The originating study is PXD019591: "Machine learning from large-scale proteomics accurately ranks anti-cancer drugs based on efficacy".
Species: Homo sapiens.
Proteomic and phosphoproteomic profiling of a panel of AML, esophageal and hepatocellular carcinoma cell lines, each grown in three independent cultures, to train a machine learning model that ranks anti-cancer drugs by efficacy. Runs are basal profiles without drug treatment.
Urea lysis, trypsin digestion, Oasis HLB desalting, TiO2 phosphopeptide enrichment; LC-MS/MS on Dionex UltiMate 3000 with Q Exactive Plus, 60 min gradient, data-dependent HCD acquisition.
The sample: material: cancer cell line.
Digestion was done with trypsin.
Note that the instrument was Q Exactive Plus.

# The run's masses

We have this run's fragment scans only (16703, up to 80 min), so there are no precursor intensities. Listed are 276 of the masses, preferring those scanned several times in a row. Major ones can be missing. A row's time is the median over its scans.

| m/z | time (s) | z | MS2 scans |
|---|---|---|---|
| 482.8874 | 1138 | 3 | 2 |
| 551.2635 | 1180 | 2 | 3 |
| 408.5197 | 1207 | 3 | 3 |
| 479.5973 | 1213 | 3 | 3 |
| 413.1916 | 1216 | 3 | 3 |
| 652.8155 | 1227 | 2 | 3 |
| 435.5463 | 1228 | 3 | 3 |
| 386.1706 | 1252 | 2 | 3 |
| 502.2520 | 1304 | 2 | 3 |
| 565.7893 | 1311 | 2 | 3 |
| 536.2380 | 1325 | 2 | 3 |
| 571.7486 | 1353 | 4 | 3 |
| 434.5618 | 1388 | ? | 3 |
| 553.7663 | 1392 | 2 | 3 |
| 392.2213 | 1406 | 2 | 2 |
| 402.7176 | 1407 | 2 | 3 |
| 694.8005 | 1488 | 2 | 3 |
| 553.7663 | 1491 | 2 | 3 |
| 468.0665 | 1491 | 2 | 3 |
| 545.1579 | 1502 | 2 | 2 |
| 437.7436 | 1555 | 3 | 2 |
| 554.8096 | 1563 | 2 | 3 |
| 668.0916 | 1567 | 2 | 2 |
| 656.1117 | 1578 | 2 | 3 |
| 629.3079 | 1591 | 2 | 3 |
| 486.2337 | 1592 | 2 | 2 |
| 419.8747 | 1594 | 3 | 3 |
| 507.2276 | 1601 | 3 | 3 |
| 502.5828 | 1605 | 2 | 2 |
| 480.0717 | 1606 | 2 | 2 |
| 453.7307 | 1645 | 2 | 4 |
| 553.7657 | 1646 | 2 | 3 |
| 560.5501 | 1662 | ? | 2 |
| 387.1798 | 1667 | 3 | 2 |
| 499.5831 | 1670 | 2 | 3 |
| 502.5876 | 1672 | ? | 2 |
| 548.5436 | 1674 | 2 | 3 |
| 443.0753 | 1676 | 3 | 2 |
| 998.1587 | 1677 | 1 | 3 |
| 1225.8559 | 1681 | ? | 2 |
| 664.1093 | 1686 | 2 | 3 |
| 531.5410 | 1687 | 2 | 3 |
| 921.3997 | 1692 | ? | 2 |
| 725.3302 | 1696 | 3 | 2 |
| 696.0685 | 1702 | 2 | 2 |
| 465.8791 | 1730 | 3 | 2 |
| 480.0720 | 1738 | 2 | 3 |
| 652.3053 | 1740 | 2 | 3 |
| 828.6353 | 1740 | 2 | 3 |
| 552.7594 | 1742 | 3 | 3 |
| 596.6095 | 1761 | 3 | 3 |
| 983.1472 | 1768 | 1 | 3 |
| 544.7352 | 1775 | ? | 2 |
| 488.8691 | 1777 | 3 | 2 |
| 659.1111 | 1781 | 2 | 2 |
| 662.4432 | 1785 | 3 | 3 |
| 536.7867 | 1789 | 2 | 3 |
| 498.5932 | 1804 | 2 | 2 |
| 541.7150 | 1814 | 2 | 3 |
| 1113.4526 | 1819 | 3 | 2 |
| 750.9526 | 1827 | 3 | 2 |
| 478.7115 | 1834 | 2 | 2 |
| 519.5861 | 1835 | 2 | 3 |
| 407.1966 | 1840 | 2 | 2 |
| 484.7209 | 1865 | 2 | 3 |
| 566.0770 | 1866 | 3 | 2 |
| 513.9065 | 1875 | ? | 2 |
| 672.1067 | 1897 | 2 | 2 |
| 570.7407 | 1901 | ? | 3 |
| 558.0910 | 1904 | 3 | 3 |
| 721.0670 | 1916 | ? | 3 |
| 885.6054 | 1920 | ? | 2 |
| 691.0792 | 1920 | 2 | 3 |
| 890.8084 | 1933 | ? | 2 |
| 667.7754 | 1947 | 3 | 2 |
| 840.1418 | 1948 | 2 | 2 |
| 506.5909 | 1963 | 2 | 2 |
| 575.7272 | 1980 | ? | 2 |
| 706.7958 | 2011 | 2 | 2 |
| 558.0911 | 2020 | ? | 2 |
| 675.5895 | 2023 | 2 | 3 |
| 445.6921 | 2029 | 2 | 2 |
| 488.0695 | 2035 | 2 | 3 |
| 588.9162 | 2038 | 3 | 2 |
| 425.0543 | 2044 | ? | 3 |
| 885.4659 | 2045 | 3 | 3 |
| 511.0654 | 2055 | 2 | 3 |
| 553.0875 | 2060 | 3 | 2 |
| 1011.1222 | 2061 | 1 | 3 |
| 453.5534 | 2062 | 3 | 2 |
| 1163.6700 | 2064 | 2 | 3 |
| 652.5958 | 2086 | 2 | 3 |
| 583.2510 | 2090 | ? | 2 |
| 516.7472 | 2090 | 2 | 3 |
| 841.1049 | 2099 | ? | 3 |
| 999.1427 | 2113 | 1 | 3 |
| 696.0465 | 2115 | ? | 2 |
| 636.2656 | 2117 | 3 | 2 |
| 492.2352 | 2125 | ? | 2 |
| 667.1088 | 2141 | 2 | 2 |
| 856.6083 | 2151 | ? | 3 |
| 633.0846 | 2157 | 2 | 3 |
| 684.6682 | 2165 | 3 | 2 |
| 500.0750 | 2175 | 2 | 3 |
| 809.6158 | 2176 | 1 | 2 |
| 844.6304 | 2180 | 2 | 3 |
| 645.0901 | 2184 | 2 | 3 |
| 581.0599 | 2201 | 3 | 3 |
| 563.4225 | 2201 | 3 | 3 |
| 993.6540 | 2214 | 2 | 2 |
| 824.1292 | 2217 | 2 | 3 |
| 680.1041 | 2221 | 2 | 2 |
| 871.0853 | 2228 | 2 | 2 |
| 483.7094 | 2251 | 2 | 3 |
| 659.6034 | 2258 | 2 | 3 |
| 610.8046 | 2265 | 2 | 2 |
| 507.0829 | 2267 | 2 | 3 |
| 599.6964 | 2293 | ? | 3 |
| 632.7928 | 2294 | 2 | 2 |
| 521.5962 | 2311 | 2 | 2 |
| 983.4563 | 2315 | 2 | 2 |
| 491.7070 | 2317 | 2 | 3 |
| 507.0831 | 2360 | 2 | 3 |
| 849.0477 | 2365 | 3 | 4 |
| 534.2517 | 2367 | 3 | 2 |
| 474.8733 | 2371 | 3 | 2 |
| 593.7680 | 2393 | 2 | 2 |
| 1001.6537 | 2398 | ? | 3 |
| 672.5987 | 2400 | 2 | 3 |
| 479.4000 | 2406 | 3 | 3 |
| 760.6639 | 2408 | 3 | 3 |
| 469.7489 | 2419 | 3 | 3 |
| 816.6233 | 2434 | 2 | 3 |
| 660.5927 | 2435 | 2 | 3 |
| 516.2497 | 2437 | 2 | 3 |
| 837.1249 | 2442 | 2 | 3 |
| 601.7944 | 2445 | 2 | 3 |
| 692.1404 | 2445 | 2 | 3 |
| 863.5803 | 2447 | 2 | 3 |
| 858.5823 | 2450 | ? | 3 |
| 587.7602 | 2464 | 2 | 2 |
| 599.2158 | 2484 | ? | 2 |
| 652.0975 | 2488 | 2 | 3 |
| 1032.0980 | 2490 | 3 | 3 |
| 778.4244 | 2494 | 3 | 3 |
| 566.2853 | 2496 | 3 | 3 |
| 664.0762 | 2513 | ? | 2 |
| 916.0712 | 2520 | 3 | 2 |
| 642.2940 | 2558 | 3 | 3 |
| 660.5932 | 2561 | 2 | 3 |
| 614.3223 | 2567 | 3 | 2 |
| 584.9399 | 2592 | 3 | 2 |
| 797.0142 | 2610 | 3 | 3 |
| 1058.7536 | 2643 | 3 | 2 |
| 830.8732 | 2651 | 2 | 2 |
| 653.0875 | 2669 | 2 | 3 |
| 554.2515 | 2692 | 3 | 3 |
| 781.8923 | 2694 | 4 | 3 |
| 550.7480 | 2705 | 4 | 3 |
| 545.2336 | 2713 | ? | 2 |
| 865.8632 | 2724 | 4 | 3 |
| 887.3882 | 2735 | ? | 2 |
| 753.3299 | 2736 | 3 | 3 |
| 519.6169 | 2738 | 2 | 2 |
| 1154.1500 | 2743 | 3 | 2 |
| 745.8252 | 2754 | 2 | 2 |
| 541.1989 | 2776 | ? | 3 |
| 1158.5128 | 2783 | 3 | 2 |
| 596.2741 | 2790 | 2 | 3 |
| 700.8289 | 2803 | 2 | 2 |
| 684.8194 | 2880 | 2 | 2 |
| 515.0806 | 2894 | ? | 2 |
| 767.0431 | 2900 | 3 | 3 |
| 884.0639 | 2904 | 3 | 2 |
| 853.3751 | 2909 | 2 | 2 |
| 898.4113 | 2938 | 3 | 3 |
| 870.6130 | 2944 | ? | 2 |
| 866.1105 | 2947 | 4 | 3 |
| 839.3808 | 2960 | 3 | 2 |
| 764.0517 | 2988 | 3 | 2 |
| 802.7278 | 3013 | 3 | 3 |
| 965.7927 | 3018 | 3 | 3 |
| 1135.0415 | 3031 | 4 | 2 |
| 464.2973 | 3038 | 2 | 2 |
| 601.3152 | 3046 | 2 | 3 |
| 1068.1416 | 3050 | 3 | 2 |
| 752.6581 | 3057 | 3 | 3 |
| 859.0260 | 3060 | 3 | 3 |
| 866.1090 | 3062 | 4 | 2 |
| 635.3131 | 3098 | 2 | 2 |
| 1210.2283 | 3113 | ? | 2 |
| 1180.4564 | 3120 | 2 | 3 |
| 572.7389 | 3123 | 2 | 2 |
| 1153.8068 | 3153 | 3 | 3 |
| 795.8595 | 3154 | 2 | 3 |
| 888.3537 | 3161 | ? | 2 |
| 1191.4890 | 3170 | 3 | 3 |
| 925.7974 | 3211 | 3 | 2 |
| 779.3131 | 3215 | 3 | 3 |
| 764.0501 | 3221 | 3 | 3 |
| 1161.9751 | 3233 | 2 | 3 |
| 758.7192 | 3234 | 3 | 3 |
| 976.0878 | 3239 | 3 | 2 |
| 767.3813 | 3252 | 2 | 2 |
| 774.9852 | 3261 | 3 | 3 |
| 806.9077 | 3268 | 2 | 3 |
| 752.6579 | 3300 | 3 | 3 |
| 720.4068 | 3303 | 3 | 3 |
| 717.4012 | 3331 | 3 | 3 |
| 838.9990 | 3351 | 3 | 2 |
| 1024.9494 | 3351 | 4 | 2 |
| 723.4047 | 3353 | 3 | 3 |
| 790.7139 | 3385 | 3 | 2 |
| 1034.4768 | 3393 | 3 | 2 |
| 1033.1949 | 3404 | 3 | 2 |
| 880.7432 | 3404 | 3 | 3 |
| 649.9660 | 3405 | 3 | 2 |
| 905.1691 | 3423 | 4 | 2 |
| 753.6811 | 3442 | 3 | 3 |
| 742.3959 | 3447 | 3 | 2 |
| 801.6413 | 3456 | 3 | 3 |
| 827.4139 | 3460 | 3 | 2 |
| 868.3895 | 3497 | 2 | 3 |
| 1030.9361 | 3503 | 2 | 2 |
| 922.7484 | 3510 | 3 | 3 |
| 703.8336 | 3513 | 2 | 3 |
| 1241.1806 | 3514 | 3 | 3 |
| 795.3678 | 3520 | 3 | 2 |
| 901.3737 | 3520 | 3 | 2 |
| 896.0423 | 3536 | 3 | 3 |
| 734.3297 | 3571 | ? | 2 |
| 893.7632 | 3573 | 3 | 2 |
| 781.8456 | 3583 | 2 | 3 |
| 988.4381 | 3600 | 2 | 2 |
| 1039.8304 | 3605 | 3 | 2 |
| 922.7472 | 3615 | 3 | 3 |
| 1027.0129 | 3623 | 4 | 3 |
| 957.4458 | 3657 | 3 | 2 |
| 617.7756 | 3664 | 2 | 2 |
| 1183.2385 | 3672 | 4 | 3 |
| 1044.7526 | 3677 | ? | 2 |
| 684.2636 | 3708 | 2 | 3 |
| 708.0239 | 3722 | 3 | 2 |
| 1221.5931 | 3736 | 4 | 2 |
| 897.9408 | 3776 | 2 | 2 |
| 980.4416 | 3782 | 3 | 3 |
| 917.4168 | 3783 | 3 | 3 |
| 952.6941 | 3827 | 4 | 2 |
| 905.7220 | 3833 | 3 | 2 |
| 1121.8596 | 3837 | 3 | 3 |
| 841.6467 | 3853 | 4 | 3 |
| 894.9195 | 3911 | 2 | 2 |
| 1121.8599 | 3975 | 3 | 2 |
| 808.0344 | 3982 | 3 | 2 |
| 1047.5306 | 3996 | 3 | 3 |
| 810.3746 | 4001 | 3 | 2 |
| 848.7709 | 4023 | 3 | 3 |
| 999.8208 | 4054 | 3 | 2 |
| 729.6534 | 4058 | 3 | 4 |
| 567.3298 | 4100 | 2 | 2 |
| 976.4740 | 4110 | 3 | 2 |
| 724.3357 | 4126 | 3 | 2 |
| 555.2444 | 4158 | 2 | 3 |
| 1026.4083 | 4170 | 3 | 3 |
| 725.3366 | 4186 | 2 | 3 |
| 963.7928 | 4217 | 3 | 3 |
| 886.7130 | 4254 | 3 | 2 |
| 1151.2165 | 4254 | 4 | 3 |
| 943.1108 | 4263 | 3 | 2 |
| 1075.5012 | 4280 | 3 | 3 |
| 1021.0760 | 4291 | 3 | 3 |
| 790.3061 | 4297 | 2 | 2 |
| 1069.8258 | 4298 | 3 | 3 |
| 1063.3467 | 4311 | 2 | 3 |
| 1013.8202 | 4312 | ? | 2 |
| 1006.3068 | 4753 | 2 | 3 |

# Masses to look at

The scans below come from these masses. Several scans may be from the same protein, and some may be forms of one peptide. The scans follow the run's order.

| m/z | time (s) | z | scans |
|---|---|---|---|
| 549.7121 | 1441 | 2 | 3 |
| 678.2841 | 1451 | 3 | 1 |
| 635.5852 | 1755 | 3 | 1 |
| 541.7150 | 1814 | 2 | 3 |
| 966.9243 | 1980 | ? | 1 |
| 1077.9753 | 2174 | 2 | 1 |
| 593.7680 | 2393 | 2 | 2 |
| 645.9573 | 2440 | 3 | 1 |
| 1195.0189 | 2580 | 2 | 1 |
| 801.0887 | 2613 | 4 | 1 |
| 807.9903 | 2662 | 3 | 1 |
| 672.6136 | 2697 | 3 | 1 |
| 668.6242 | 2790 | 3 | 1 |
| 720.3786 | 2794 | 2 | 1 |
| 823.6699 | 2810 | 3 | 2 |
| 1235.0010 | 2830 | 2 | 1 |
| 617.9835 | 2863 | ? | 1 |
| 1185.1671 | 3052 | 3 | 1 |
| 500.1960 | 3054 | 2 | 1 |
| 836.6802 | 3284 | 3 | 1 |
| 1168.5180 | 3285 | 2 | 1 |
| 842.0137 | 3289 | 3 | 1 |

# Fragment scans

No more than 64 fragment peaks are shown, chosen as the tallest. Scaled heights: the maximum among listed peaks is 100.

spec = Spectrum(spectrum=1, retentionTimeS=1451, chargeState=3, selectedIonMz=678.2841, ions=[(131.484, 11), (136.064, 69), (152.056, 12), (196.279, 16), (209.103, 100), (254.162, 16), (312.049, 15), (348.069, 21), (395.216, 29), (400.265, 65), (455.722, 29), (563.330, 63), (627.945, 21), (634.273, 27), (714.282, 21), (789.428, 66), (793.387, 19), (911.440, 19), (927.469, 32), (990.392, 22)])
Potential peptides:
#1 HAYEGSSSGNSS[+79.9663]PEYPRK (likely)
#2 HAYEGSSSGNS[+79.9663]SPEYPRK (unlikely)
The fragments leave the site open.
Protein: Collagen alpha-1(XVII) chain (COL17A1, Q9UMD9), if the peptide is right
Fragment annotation for the leading candidate: y(3) (400.27), y(4) (563.33), y(6) (789.43), y(6)^2 (395.22), b(2) (209.10), b(10) (990.39), b(7)-H2O (714.28), int PR (254.16)

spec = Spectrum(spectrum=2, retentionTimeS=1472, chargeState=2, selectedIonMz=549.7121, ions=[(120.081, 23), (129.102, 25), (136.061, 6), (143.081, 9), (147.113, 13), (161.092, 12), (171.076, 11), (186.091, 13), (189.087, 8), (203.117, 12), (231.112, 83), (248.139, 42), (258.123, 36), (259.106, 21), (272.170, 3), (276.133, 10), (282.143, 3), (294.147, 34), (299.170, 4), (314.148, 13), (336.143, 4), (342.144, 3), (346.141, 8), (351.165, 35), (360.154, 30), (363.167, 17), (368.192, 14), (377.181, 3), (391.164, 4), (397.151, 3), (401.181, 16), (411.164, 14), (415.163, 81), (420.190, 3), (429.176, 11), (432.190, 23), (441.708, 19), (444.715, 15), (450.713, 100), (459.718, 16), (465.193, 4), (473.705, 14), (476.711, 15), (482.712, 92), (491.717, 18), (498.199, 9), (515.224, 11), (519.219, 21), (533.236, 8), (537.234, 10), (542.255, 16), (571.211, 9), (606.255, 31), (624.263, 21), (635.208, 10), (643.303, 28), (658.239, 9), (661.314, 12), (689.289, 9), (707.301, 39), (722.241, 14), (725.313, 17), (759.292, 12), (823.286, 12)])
Potential peptides:
#1 QFTSSSS[+79.9663]M[+15.9949]K (likely)
#2 QFTSS[+79.9663]SSM[+15.9949]K (unlikely)
#3 QFTSSS[+79.9663]SM[+15.9949]K (unlikely)
The fragments leave the site open.
Protein: Keratin, type I cytoskeletal 14 (KRT14, P02533) (or a close relative), a common contaminant
Fragment annotation for the leading candidate: y(1) (147.11), y(2) (294.15), y(5) (635.21), y(6) (722.24), y(7) (823.29), b(2) (276.13), b(3) (377.18), y(1)-H2O (129.10), y(3)-H3PO4 (363.17), y(5)-H3PO4 (537.23), y(5)-CH4SO (571.21), y(6)-H3PO4 (624.26), y(6)-CH4SO (658.24), y(7)-H3PO4 (725.31), y(7)-CH4SO (759.29), b(2)-H2O (258.12), b(2)-NH3 (259.11), b(3)-NH3 (360.15), b(5)-H2O (533.24), b(7)-H3PO4 (707.30), a(2) (248.14), immonium F (120.08)

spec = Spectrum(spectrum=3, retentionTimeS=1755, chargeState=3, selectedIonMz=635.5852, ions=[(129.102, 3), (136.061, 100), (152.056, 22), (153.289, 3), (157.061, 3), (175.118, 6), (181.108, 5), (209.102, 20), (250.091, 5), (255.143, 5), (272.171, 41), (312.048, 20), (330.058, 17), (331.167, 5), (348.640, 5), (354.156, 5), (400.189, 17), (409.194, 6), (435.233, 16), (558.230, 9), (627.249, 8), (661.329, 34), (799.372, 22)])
Potential peptides:
#1 HAYEGSSSGNSS[+79.9663]PEYPR (likely)
#2 HAYEGSSSGNS[+79.9663]SPEYPR (unlikely)
The fragments leave the site open.
Protein: Collagen alpha-1(XVII) chain (COL17A1, Q9UMD9), if the peptide is right
Fragment annotation for the leading candidate: y(1) (175.12), y(2) (272.17), y(3) (435.23), y(5) (661.33), y(5)^2 (331.17), b(2) (209.10), b(5) (558.23), y(2)-NH3 (255.14), y(7)-H3PO4^2 (409.19), b(3)-H2O (354.16), b(6)-H2O (627.25), a(2) (181.11)

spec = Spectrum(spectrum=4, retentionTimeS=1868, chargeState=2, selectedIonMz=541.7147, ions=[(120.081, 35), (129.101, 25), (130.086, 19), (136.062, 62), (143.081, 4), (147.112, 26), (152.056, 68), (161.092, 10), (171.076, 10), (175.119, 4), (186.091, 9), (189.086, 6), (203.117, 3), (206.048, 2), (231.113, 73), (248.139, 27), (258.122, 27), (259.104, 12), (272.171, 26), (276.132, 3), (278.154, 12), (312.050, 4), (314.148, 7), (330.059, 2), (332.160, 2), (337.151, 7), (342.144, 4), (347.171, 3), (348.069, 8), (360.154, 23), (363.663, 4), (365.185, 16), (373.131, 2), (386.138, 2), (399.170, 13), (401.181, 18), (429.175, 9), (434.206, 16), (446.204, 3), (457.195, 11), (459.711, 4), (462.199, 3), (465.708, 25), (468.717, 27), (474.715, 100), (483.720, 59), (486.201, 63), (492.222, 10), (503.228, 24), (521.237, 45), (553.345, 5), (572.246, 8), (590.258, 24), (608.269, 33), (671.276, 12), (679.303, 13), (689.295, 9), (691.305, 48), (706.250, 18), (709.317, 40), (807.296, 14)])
Potential peptides:
#1 QFTSSS[+79.9663]SMK (likely)
#2 QFTSS[+79.9663]SSMK (unlikely)
The fragments leave the site open.
Protein: Keratin, type I cytoskeletal 14 (KRT14, P02533) (or a close relative), a common contaminant
Fragment annotation for the leading candidate: y(1) (147.11), y(2) (278.15), y(3) (365.19), y(6) (706.25), y(7) (807.30), b(2) (276.13), y(1)-H2O (129.10), y(1)-NH3 (130.09), y(3)-H2O (347.17), y(4)-H3PO4 (434.21), y(5)-H3PO4 (521.24), y(6)-H3PO4 (608.27), y(7)-H3PO4 (709.32), b(2)-H2O (258.12), b(2)-NH3 (259.10), b(3)-NH3 (360.15), b(4)-H2O (446.20), a(2) (248.14), immonium F (120.08)

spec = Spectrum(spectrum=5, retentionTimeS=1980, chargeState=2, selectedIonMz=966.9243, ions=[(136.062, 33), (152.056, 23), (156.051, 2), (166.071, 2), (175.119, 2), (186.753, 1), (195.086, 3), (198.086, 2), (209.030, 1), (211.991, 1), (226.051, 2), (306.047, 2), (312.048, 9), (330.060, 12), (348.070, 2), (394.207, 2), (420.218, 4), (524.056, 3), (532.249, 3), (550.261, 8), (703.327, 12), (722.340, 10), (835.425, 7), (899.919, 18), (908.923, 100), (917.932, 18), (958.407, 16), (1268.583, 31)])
Potential peptides:
#1 QSLTHGSS[+79.9663]GYINSTGSTR (possible)
#2 QSLTHGS[+79.9663]SGYINSTGSTR (possible)
The fragments leave the site open.
Protein: Collagen alpha-1(XVII) chain (COL17A1, Q9UMD9)
Fragment annotation for the leading candidate: y(1) (175.12), y(4) (420.22), y(7) (722.34), y(8) (835.43), y(13)-H3PO4 (1268.58), y(14)-H3PO4^2 (703.33), b(2)-H2O (198.09), b(5)-NH3 (550.26), prec-H3PO4^2 (917.93), prec-NH3^2 (958.41)

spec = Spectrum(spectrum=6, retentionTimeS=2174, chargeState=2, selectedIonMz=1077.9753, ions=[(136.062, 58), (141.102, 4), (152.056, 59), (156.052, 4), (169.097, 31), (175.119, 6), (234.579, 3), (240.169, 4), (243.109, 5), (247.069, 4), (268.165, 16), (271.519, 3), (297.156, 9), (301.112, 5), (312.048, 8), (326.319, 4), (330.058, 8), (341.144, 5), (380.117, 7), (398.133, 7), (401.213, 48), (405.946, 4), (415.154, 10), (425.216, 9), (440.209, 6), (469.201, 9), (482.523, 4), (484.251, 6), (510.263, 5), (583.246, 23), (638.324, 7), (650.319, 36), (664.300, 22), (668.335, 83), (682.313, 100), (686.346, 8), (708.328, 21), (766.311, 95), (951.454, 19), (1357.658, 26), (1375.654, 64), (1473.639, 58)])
Potential peptides:
#1 GGQGDPAVPAQQPADPST[+79.9663]PER (probable)
Protein: Zinc finger protein 185 (ZNF185, O15231)
Fragment annotation: y(1) (175.12), y(3) (401.21), y(6) (766.31), y(13) (1473.64), b(3) (243.11), b(5) (415.15), b(7) (583.25), b(8) (682.31), y(4)-H3PO4 (484.25), y(6)-H3PO4 (668.34), y(9)-H3PO4 (951.45), y(13)-H3PO4 (1375.65), b(5)-NH3 (398.13), b(8)-H2O (664.30), int PA-CO (141.10), int PA (169.10), int PAV (268.17), int PAQ (297.16), int QGD (301.11), int GDPA (341.14), int PAQQ (425.22)

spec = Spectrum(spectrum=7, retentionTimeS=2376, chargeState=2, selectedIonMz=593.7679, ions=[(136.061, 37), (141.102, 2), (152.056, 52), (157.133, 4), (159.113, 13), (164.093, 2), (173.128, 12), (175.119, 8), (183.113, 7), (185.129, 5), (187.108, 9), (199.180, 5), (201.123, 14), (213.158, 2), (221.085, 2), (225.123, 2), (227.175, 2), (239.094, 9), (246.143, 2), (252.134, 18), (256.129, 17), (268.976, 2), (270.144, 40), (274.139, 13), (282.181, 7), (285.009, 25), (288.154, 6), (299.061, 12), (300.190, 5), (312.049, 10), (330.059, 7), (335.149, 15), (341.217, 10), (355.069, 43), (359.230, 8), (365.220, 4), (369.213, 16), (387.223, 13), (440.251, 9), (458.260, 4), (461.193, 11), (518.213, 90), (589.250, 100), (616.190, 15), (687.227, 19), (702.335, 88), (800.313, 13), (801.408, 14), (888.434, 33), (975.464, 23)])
Potential peptides:
#1 ISSVLAGGS[+79.9663]C[+57.0215]R (confident)
Protein: Keratin, type I cytoskeletal 14 (KRT14, P02533) (or a close relative), a common contaminant
Fragment annotation: y(1) (175.12), y(2) (335.15), y(5) (616.19), y(6) (687.23), y(7) (800.31), b(2) (201.12), b(3) (288.15), b(4) (387.22), y(4)-H3PO4 (461.19), y(5)-H3PO4 (518.21), y(6)-H3PO4 (589.25), y(7)-H3PO4 (702.34), y(8)-H3PO4 (801.41), y(9)-H3PO4 (888.43), y(10)-H3PO4 (975.46), b(2)-H2O (183.11), b(3)-H2O (270.14), b(4)-H2O (369.21), a(2) (173.13), a(4) (359.23), int LA-CO (157.13), int SV-CO (159.11), int LA (185.13), int SV (187.11), int VL (213.16), int SSV-H2O (256.13), int SSV (274.14), int SVL-H2O (282.18), int SVL (300.19), int VLAG (341.22)

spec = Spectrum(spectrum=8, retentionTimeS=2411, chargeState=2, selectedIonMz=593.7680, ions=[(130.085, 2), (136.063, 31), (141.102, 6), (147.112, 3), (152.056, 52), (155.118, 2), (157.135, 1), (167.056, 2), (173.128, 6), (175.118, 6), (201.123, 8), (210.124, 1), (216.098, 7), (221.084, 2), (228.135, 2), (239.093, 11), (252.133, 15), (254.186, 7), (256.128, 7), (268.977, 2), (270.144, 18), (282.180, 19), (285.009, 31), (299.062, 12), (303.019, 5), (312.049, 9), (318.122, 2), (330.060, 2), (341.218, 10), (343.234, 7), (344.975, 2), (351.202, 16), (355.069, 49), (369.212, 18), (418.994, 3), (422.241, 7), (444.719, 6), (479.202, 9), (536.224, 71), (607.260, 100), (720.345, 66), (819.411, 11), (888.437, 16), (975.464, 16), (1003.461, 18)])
Potential peptides:
#1 ISS[+79.9663]VLAGGSC[+57.0215]R (confident)
Protein: Keratin, type I cytoskeletal 14 (KRT14, P02533) (or a close relative), a common contaminant
Fragment annotation: y(1) (175.12), y(4) (479.20), y(5) (536.22), y(6) (607.26), y(7) (720.35), y(8) (819.41), b(2) (201.12), y(2)-NH3 (318.12), y(9)-H3PO4 (888.44), y(9)-H3PO4^2 (444.72), y(10)-H3PO4 (975.46), b(3)-H3PO4 (270.14), b(4)-H3PO4 (369.21), a(2) (173.13), int VLAG (341.22)

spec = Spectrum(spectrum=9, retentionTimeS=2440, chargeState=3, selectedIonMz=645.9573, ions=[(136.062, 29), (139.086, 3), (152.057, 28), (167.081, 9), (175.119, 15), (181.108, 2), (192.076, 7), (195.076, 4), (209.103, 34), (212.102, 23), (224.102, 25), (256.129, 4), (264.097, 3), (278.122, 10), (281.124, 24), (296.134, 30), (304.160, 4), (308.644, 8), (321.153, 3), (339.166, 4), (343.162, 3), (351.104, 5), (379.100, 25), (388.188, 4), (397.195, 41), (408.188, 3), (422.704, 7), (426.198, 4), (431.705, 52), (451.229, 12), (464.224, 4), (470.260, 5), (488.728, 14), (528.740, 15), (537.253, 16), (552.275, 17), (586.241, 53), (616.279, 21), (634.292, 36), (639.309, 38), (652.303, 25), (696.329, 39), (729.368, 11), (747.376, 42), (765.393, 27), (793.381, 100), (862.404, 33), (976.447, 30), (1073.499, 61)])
Potential peptides:
#1 AHSPASTLPNS[+79.9663]PGSTFER (confident)
Protein: Collagen alpha-1(XVII) chain (COL17A1, Q9UMD9)
Fragment annotation: y(1) (175.12), y(2) (304.16), y(3) (451.23), y(4) (552.28), y(5) (639.31), y(6) (696.33), y(7) (793.38), y(7)^2 (397.20), y(10)^2 (586.24), b(2) (209.10), b(3) (296.13), b(5) (464.22), b(7) (652.30), b(8) (765.39), y(7)-H2O^2 (388.19), y(8)-H3PO4 (862.40), y(8)-H3PO4^2 (431.71), y(9)-H3PO4 (976.45), y(9)-H3PO4^2 (488.73), y(10)-H3PO4 (1073.50), y(10)-H3PO4^2 (537.25), b(3)-H2O (278.12), b(7)-H2O (634.29), b(8)-H2O (747.38), a(2) (181.11), int PN (212.10), int SPA (256.13), int SPAS (343.16), int PNS[+79.9663] (379.10), int PASTL (470.26)

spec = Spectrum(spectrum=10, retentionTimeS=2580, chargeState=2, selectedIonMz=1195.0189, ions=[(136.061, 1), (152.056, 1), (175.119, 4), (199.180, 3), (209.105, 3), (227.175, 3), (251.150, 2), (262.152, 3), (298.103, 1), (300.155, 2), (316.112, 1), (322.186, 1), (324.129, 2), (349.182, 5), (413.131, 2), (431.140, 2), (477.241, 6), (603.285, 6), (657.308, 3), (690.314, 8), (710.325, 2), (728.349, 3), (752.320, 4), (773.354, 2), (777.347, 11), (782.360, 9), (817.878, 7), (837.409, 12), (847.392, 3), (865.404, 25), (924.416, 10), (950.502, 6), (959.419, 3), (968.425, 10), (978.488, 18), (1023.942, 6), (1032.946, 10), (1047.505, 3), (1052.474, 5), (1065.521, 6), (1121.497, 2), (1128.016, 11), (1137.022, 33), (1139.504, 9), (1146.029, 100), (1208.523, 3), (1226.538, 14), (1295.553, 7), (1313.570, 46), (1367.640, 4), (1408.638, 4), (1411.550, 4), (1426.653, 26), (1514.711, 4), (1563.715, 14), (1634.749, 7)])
Potential peptides:
#1 LLEGEDAHLSSSQFSSGS[+79.9663]QSSR (likely)
#2 LLEGEDAHLSSSQFSS[+79.9663]GSQSSR (unlikely)
The fragments leave the site open.
Protein: Keratin, type I cytoskeletal 14 (KRT14, P02533) (or a close relative), a common contaminant
Fragment annotation for the leading candidate: y(1) (175.12), y(2) (262.15), y(3) (349.18), y(4) (477.24), y(13) (1411.55), b(2) (227.18), b(6) (657.31), b(7) (728.35), b(8) (865.40), b(9) (978.49), b(10) (1065.52), b(13) (1367.64), b(14) (1514.71), y(6)-H3PO4 (603.29), y(7)-H3PO4 (690.31), y(8)-H3PO4 (777.35), y(9)-H3PO4 (924.42), y(10)-H3PO4 (1052.47), y(11)-H3PO4 (1139.50), y(12)-H3PO4 (1226.54), y(13)-H3PO4 (1313.57), y(14)-H3PO4 (1426.65), y(15)-H3PO4 (1563.72), y(15)-H3PO4^2 (782.36), y(16)-H3PO4 (1634.75), y(16)-H3PO4^2 (817.88), y(19)-H3PO4^2 (968.43), y(20)-H3PO4^2 (1032.95), b(8)-H2O (847.39), b(10)-H2O (1047.51), a(2) (199.18), a(8) (837.41), prec-H3PO4^2 (1146.03), int AH (209.11), int HL (251.15), int EGE-H2O (298.10), int LEG (300.16), int EGE (316.11), int AHL (322.19), int DAH (324.13), int EGED (431.14)

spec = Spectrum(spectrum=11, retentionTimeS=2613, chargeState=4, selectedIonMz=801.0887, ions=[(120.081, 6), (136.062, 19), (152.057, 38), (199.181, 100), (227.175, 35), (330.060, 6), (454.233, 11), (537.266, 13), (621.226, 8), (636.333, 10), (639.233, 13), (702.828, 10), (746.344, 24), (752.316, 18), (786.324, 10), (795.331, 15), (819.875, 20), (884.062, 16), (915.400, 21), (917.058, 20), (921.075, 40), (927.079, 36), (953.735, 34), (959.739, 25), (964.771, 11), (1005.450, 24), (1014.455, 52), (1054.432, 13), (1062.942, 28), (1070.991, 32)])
Potential peptides:
#1 LLEGEDAHLSSSQFSSGSQS[+79.9663]S[+79.9663]RDVTSSSR (unlikely)
#2 LLEGEDAHLSSSQFSS[+79.9663]GSQSS[+79.9663]RDVTSSSR (unlikely)
#3 LLEGEDAHLSSSQFS[+79.9663]SGSQSS[+79.9663]RDVTSSSR (unlikely)
#4 LLEGEDAHLSSSQFS[+79.9663]S[+79.9663]GSQSSRDVTSSSR (unlikely)
The fragments leave the site open.
Protein: Keratin, type I cytoskeletal 14 (KRT14, P02533) (or a close relative), a common contaminant, if the peptide is right
Fragment annotation for the leading candidate: y(5) (537.27), y(6) (636.33), y(8)^2 (454.23), y(10)^2 (621.23), b(2) (227.18), y(15)-H3PO4^2 (795.33), a(2) (199.18), immonium F (120.08)

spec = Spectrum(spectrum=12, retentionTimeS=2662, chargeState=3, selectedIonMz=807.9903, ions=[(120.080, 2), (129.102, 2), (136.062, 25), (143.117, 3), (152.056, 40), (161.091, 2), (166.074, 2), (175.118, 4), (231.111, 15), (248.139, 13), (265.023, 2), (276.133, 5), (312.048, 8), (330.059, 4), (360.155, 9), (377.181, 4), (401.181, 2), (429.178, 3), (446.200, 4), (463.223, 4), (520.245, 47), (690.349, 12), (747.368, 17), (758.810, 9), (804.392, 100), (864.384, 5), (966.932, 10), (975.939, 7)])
Potential peptides:
#1 QFTSSS[+79.9663]SMKGS[+79.9663]C[+57.0215]GIGGGIGGGSSR (unlikely)
#2 QFTSSSS[+79.9663]MKGS[+79.9663]C[+57.0215]GIGGGIGGGSSR (unlikely)
#3 QFTSSS[+79.9663]S[+79.9663]MKGSC[+57.0215]GIGGGIGGGSSR (unlikely)
#4 QFTSS[+79.9663]SSMKGS[+79.9663]C[+57.0215]GIGGGIGGGSSR (unlikely)
The fragments leave the site open.
Protein: Keratin, type I cytoskeletal 14 (KRT14, P02533) (or a close relative), a common contaminant, if the peptide is right
Fragment annotation for the leading candidate: y(1) (175.12), y(5) (463.22), y(6) (520.25), y(8) (690.35), y(9) (747.37), y(10) (804.39), b(2) (276.13), b(3) (377.18), b(3)-NH3 (360.16), b(4)-H2O (446.20), a(2) (248.14), immonium F (120.08)

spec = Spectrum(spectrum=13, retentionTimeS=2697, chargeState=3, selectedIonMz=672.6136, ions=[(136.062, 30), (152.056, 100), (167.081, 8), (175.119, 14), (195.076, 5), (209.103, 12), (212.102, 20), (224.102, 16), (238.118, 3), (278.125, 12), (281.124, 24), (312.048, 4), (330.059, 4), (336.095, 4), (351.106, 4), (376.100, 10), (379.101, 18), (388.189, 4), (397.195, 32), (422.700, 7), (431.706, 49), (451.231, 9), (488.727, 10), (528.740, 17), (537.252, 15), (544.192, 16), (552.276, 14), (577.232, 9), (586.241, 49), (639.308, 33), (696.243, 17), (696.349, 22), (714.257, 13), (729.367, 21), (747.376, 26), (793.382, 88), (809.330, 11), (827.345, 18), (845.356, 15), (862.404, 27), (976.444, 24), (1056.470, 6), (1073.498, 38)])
Compared with scan 9, this peptide measures about 79.97 Da heavier. The peaks in common include scan 9's b(2), y(1), y(3), y(4), y(5), y(7), y(7)^2 and y(10)^2. Moved by the same mass: that scan's b(3) to 376.10, b(5) to 544.19, b(8) to 845.36.
Potential peptides:
#1 AHS[+79.9663]PASTLPNS[+79.9663]PGSTFER (confident)
Protein: Collagen alpha-1(XVII) chain (COL17A1, Q9UMD9)
Fragment annotation: y(1) (175.12), y(3) (451.23), y(4) (552.28), y(5) (639.31), y(7) (793.38), y(7)^2 (397.20), y(10)^2 (586.24), b(2) (209.10), b(3) (376.10), b(5) (544.19), b(8) (845.36), y(7)-H2O^2 (388.19), y(8)-H3PO4 (862.40), y(8)-H3PO4^2 (431.71), y(9)-H3PO4 (976.44), y(9)-H3PO4^2 (488.73), y(10)-H3PO4 (1073.50), y(10)-H3PO4^2 (537.25), y(10)-H2O^2 (577.23), b(3)-H3PO4 (278.13), b(7)-H2O (714.26), b(8)-H3PO4 (747.38), b(8)-H2O (827.35), int PN (212.10), int S[+79.9663]PA (336.10), int PNS[+79.9663] (379.10)

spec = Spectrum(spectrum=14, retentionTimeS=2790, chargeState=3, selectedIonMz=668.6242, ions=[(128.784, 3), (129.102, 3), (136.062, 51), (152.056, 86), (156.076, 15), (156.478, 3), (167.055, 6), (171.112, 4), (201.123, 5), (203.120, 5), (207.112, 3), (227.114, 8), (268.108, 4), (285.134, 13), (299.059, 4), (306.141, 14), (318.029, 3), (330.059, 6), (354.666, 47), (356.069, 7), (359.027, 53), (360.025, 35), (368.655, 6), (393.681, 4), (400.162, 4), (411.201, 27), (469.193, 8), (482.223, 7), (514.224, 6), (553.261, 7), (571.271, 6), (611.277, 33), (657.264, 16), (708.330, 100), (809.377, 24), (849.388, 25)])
Potential peptides:
#1 FHDTSS[+79.9663]PLMVTPPSAEAH (likely)
#2 FHDTS[+79.9663]SPLMVTPPSAEAH (unlikely)
#3 FHDT[+79.9663]SSPLMVTPPSAEAH (unlikely)
The fragments leave the site open.
Protein: Epidermal growth factor receptor substrate 15-like 1 (EPS15L1, Q9UBC2)
Fragment annotation for the leading candidate: y(1) (156.08), y(2) (227.11), y(5) (514.22), y(6) (611.28), y(6)^2 (306.14), y(7) (708.33), y(7)^2 (354.67), y(8) (809.38), b(2) (285.13), b(3) (400.16), b(6)-H3PO4 (657.26), int VT (201.12), int PPSAE (482.22), int PPSAEA (553.26)

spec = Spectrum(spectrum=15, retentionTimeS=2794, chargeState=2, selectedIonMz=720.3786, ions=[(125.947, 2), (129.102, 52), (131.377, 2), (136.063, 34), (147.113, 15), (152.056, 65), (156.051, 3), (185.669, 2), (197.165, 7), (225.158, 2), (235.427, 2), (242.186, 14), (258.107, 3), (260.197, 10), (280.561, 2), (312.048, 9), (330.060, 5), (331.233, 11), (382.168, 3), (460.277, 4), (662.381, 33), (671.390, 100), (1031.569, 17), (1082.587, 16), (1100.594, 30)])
Potential peptides:
#1 KIS[+79.9663]GTTALQEALK (probable)
#2 KISGTT[+79.9663]ALQEALK (unlikely)
#3 KISGT[+79.9663]TALQEALK (unlikely)
The fragments leave the site open.
Protein: CAP-Gly domain-containing linker protein 1 (CLIP1, P30622) (or a close relative)
Fragment annotation for the leading candidate: y(1) (147.11), y(2) (260.20), y(3) (331.23), y(4) (460.28), y(10) (1031.57), b(2) (242.19), y(1)-H2O (129.10), y(11)-H3PO4 (1100.59), b(2)-NH3 (225.16), b(11)-H3PO4 (1082.59), prec-H3PO4^2 (671.39), int QE (258.11)

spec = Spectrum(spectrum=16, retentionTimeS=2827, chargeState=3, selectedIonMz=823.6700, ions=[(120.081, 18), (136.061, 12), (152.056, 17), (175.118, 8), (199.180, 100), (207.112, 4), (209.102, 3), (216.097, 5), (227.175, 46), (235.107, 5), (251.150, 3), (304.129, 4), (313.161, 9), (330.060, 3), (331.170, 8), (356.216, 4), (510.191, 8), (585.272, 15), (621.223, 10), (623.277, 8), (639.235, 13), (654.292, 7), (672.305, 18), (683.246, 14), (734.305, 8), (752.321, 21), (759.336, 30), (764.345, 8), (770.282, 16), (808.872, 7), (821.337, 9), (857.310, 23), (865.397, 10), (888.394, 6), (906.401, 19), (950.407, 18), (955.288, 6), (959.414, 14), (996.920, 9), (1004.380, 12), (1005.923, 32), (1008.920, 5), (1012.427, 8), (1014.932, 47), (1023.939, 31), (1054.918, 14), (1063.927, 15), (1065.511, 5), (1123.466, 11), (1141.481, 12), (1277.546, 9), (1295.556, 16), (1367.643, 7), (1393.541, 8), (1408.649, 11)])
Potential peptides:
#1 LLEGEDAHLSSSQFSSGS[+79.9663]QSS[+79.9663]R (possible)
#2 LLEGEDAHLSSSQFSSGS[+79.9663]QS[+79.9663]SR (possible)
The fragments leave the site open.
Protein: Keratin, type I cytoskeletal 14 (KRT14, P02533) (or a close relative), a common contaminant
Fragment annotation for the leading candidate: y(1) (175.12), y(8) (955.29), b(2) (227.18), b(3) (356.22), b(8) (865.40), b(10) (1065.51), b(13) (1367.64), y(3)-H3PO4 (331.17), y(6)-H3PO4 (683.25), y(7)-H3PO4 (770.28), y(8)-H3PO4 (857.31), y(9)-H3PO4 (1004.38), y(13)-H3PO4 (1393.54), a(2) (199.18), immonium F (120.08)

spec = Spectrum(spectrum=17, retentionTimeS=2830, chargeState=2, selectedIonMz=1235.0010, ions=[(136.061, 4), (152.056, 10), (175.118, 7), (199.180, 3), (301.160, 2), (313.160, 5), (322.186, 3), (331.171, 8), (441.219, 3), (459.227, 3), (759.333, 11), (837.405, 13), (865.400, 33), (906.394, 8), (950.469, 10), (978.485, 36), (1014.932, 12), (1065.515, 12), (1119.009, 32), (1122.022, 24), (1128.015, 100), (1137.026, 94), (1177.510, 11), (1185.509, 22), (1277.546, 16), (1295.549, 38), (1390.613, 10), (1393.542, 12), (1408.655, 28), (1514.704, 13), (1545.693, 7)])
Potential peptides:
#1 LLEGEDAHLSSSQFSS[+79.9663]GSQSS[+79.9663]R (unlikely)
#2 LLEGEDAHLSSSQFSS[+79.9663]GSQS[+79.9663]SR (unlikely)
#3 LLEGEDAHLSSSQFSSGS[+79.9663]QSS[+79.9663]R (unlikely)
#4 LLEGEDAHLSSSQFSSGS[+79.9663]QS[+79.9663]SR (unlikely)
The fragments leave the site open.
Protein: Keratin, type I cytoskeletal 14 (KRT14, P02533) (or a close relative), a common contaminant, if the peptide is right
Fragment annotation for the leading candidate: y(1) (175.12), b(8) (865.40), b(9) (978.49), b(10) (1065.52), b(14) (1514.70), y(3)-H3PO4 (331.17), y(4)-H3PO4 (459.23), y(13)-H3PO4 (1393.54), a(2) (199.18), a(8) (837.41), int AHL (322.19)

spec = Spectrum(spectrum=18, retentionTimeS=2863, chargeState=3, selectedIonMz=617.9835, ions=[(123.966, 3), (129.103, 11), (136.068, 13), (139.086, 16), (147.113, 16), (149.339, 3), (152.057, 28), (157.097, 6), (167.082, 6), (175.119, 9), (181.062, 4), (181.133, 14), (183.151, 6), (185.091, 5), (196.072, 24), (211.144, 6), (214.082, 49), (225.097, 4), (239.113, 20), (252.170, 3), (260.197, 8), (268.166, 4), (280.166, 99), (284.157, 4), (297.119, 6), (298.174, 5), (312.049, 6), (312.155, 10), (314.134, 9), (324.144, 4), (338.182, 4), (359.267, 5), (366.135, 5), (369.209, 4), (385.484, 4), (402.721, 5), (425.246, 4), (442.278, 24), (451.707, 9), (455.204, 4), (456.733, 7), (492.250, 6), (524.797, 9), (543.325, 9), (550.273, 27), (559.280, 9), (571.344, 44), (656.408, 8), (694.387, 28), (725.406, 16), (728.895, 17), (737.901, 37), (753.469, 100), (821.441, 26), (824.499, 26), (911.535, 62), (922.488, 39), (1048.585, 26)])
Potential peptides:
#1 S[+79.9663]PISPELHSAPLTPVAR (possible)
#2 SPIS[+79.9663]PELHSAPLTPVAR (possible)
The fragments leave the site open.
Protein: KAT8 regulatory NSL complex subunit 1 (KANSL1, Q7Z3B3)
Fragment annotation for the leading candidate: y(1) (175.12), y(4) (442.28), y(5) (543.33), y(6) (656.41), y(7) (753.47), y(8) (824.50), y(9) (911.54), y(10) (1048.59), y(10)^2 (524.80), y(13)^2 (694.39), y(14)^2 (737.90), y(4)-NH3 (425.25), y(14)-H2O^2 (728.90), b(2)-H3PO4 (167.08), b(3)-H3PO4 (280.17), int SP-CO (157.10), int PI-CO (183.15), int SP (185.09), int PI (211.14), int HS (225.10), int PVA (268.17), int PIS (298.17), int SPE (314.13), int LHS (338.18)

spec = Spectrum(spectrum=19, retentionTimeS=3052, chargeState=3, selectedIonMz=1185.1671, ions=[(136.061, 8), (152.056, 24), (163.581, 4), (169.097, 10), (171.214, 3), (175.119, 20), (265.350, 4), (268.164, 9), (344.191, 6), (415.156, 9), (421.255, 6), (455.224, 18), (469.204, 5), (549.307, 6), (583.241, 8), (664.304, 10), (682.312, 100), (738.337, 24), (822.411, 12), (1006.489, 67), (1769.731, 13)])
Potential peptides:
#1 GGQGDPAVPTQQPADPST[+79.9663]PEQQNS[+79.9663]PSGSEQFVR (possible)
#2 GGQGDPAVPTQQPADPS[+79.9663]TPEQQNS[+79.9663]PSGSEQFVR (unlikely)
#3 GGQGDPAVPT[+79.9663]QQPADPSTPEQQNS[+79.9663]PSGSEQFVR (unlikely)
The fragments leave the site open.
Protein: Zinc finger protein 185 (ZNF185, O15231)
Fragment annotation for the leading candidate: y(1) (175.12), y(3) (421.26), y(4) (549.31), y(7) (822.41), y(8)^2 (455.22), y(9) (1006.49), y(15) (1769.73), b(5) (415.16), b(7) (583.24), b(8) (682.31), b(8)-H2O (664.30), int PA (169.10), int PAV (268.16)

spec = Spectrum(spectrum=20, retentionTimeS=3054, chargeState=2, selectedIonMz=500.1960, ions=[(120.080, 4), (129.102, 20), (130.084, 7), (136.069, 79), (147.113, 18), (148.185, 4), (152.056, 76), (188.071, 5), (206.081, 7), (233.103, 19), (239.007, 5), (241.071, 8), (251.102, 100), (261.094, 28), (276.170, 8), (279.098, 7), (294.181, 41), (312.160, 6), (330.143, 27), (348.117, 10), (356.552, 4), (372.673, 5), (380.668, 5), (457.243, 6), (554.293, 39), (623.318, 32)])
Potential peptides:
#1 DYS[+79.9663]PYFK (confident)
Protein: Keratin, type I cytoskeletal 14 (KRT14, P02533) (or a close relative), a common contaminant
Fragment annotation: y(1) (147.11), y(2) (294.18), y(3) (457.24), y(4) (554.29), b(2) (279.10), y(1)-H2O (129.10), y(1)-NH3 (130.08), y(2)-H2O (276.17), y(5)-H3PO4 (623.32), y(5)-H3PO4^2 (312.16), b(3)-H3PO4 (348.12), a(2) (251.10), immonium F (120.08)

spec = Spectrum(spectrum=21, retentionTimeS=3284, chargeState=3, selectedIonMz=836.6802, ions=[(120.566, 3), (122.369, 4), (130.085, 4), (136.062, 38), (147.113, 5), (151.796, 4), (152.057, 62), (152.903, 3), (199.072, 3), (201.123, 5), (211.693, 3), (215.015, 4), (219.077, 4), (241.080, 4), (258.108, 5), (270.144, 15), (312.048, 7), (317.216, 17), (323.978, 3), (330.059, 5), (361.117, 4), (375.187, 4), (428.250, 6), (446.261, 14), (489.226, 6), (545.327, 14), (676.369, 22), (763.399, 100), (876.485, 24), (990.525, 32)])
Potential peptides:
#1 SSLSNC[+57.0215]NSDS[+79.9663]EQENISMVEGLK (possible)
#2 SSLSNC[+57.0215]NS[+79.9663]DSEQENISMVEGLK (possible)
The fragments leave the site open.
Protein: SHC SH2 domain-binding protein 1 (SHCBP1, Q8NEM2)
Fragment annotation for the leading candidate: y(1) (147.11), y(3) (317.22), y(4) (446.26), y(5) (545.33), y(6) (676.37), y(7) (763.40), y(8) (876.49), y(9) (990.53), b(4) (375.19), b(5) (489.23), y(1)-NH3 (130.09), y(4)-H2O (428.25), b(3)-H2O (270.14), int SL (201.12), int SM (219.08), int EQ (258.11)

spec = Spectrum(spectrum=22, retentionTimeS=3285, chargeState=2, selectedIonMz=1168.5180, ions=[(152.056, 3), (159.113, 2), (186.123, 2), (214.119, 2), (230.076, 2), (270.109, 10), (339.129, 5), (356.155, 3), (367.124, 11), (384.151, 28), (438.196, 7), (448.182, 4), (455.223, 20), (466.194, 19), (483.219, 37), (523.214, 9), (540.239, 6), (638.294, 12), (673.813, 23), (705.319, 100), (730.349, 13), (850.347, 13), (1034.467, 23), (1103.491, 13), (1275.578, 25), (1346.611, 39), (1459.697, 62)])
Potential peptides: unknown

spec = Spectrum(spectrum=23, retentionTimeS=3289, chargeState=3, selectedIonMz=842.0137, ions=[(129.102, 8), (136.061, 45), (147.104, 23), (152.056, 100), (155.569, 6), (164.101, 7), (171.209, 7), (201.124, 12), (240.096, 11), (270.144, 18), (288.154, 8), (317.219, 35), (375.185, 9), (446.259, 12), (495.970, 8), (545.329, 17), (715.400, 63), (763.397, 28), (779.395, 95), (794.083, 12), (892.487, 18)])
Potential peptides:
#1 SSLSNC[+57.0215]NSDS[+79.9663]EQENISM[+15.9949]VEGLK (possible)
#2 SSLSNC[+57.0215]NS[+79.9663]DSEQENISM[+15.9949]VEGLK (possible)
The fragments leave the site open.
Protein: SHC SH2 domain-binding protein 1 (SHCBP1, Q8NEM2), if the peptide is right
Fragment annotation for the leading candidate: y(3) (317.22), y(4) (446.26), y(5) (545.33), y(7) (779.40), y(8) (892.49), b(3) (288.15), b(4) (375.19), y(1)-H2O (129.10), y(7)-CH4SO (715.40), b(3)-H2O (270.14)

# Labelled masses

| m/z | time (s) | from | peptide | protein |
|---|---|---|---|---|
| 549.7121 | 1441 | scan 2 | QFTSSSS[+79.9663]M[+15.9949]K (site uncertain) | KRT14 (or a close relative), a contaminant |
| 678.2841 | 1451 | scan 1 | HAYEGSSSGNSS[+79.9663]PEYPRK (uncertain) | COL17A1, if the peptide is right |
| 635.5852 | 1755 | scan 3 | HAYEGSSSGNSS[+79.9663]PEYPR (uncertain) | COL17A1, if the peptide is right |
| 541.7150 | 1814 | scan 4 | QFTSSS[+79.9663]SMK (site uncertain) | KRT14 (or a close relative), a contaminant |
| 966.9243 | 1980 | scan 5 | QSLTHGSS[+79.9663]GYINSTGSTR (site uncertain) | COL17A1 |
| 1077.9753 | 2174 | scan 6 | GGQGDPAVPAQQPADPST[+79.9663]PER | ZNF185 |
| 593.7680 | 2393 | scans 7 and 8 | ISSVLAGGS[+79.9663]C[+57.0215]R | KRT14 (or a close relative), a contaminant |
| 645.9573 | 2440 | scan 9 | AHSPASTLPNS[+79.9663]PGSTFER | COL17A1 |
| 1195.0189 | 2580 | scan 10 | LLEGEDAHLSSSQFSSGS[+79.9663]QSSR (site uncertain) | KRT14 (or a close relative), a contaminant |
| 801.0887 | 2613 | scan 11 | LLEGEDAHLSSSQFSSGSQS[+79.9663]S[+79.9663]RDVTSSSR (only a guess) | KRT14 (or a close relative), a contaminant, if the peptide is right |
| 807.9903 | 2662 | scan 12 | QFTSSS[+79.9663]SMKGS[+79.9663]C[+57.0215]GIGGGIGGGSSR (only a guess) | KRT14 (or a close relative), a contaminant, if the peptide is right |
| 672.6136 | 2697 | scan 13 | AHS[+79.9663]PASTLPNS[+79.9663]PGSTFER | COL17A1 |
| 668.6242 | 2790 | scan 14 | FHDTSS[+79.9663]PLMVTPPSAEAH (site uncertain) | EPS15L1 |
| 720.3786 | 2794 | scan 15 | KIS[+79.9663]GTTALQEALK (site uncertain) | CLIP1 (or a close relative) |
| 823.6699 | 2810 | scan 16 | LLEGEDAHLSSSQFSSGS[+79.9663]QSS[+79.9663]R (site uncertain) | KRT14 (or a close relative), a contaminant |
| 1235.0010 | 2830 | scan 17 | LLEGEDAHLSSSQFSS[+79.9663]GSQSS[+79.9663]R (only a guess) | KRT14 (or a close relative), a contaminant, if the peptide is right |
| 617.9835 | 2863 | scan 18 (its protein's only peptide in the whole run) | S[+79.9663]PISPELHSAPLTPVAR (site uncertain) | KANSL1 (rests on one peptide) |
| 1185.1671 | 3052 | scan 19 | GGQGDPAVPTQQPADPST[+79.9663]PEQQNS[+79.9663]PSGSEQFVR (site uncertain) | ZNF185 |
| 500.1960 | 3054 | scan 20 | DYS[+79.9663]PYFK | KRT14 (or a close relative), a contaminant |
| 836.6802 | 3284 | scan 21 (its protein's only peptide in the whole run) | SSLSNC[+57.0215]NSDS[+79.9663]EQENISMVEGLK (site uncertain) | SHCBP1 (rests on one peptide) |
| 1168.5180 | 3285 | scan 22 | unknown | - |
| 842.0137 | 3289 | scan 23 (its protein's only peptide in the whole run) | SSLSNC[+57.0215]NSDS[+79.9663]EQENISM[+15.9949]VEGLK (only a guess) | SHCBP1, if the peptide is right (rests on one peptide) |

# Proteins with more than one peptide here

- Scans 2, 4, 7, 8, 10, 16 and 20: 4 peptides of Keratin, type I cytoskeletal 14 (KRT14, P02533), a common contaminant. These scans cover residues 7-15, 31-41, 161-167 and 418-439 of its 472 residues. 3 of the peptides could also come from a close relative. Scans 11, 12 and 17 may belong here too.
- Scans 5, 9 and 13: 2 peptides of Collagen alpha-1(XVII) chain (COL17A1, Q9UMD9). These scans cover residues 55-72 and 83-100 of its 1497 residues. Scans 1 and 3 may belong here too.
- Scans 6 and 19: 2 peptides of Zinc finger protein 185 (ZNF185, O15231). These scans cover residues 430-450 and 496-528 of its 689 residues.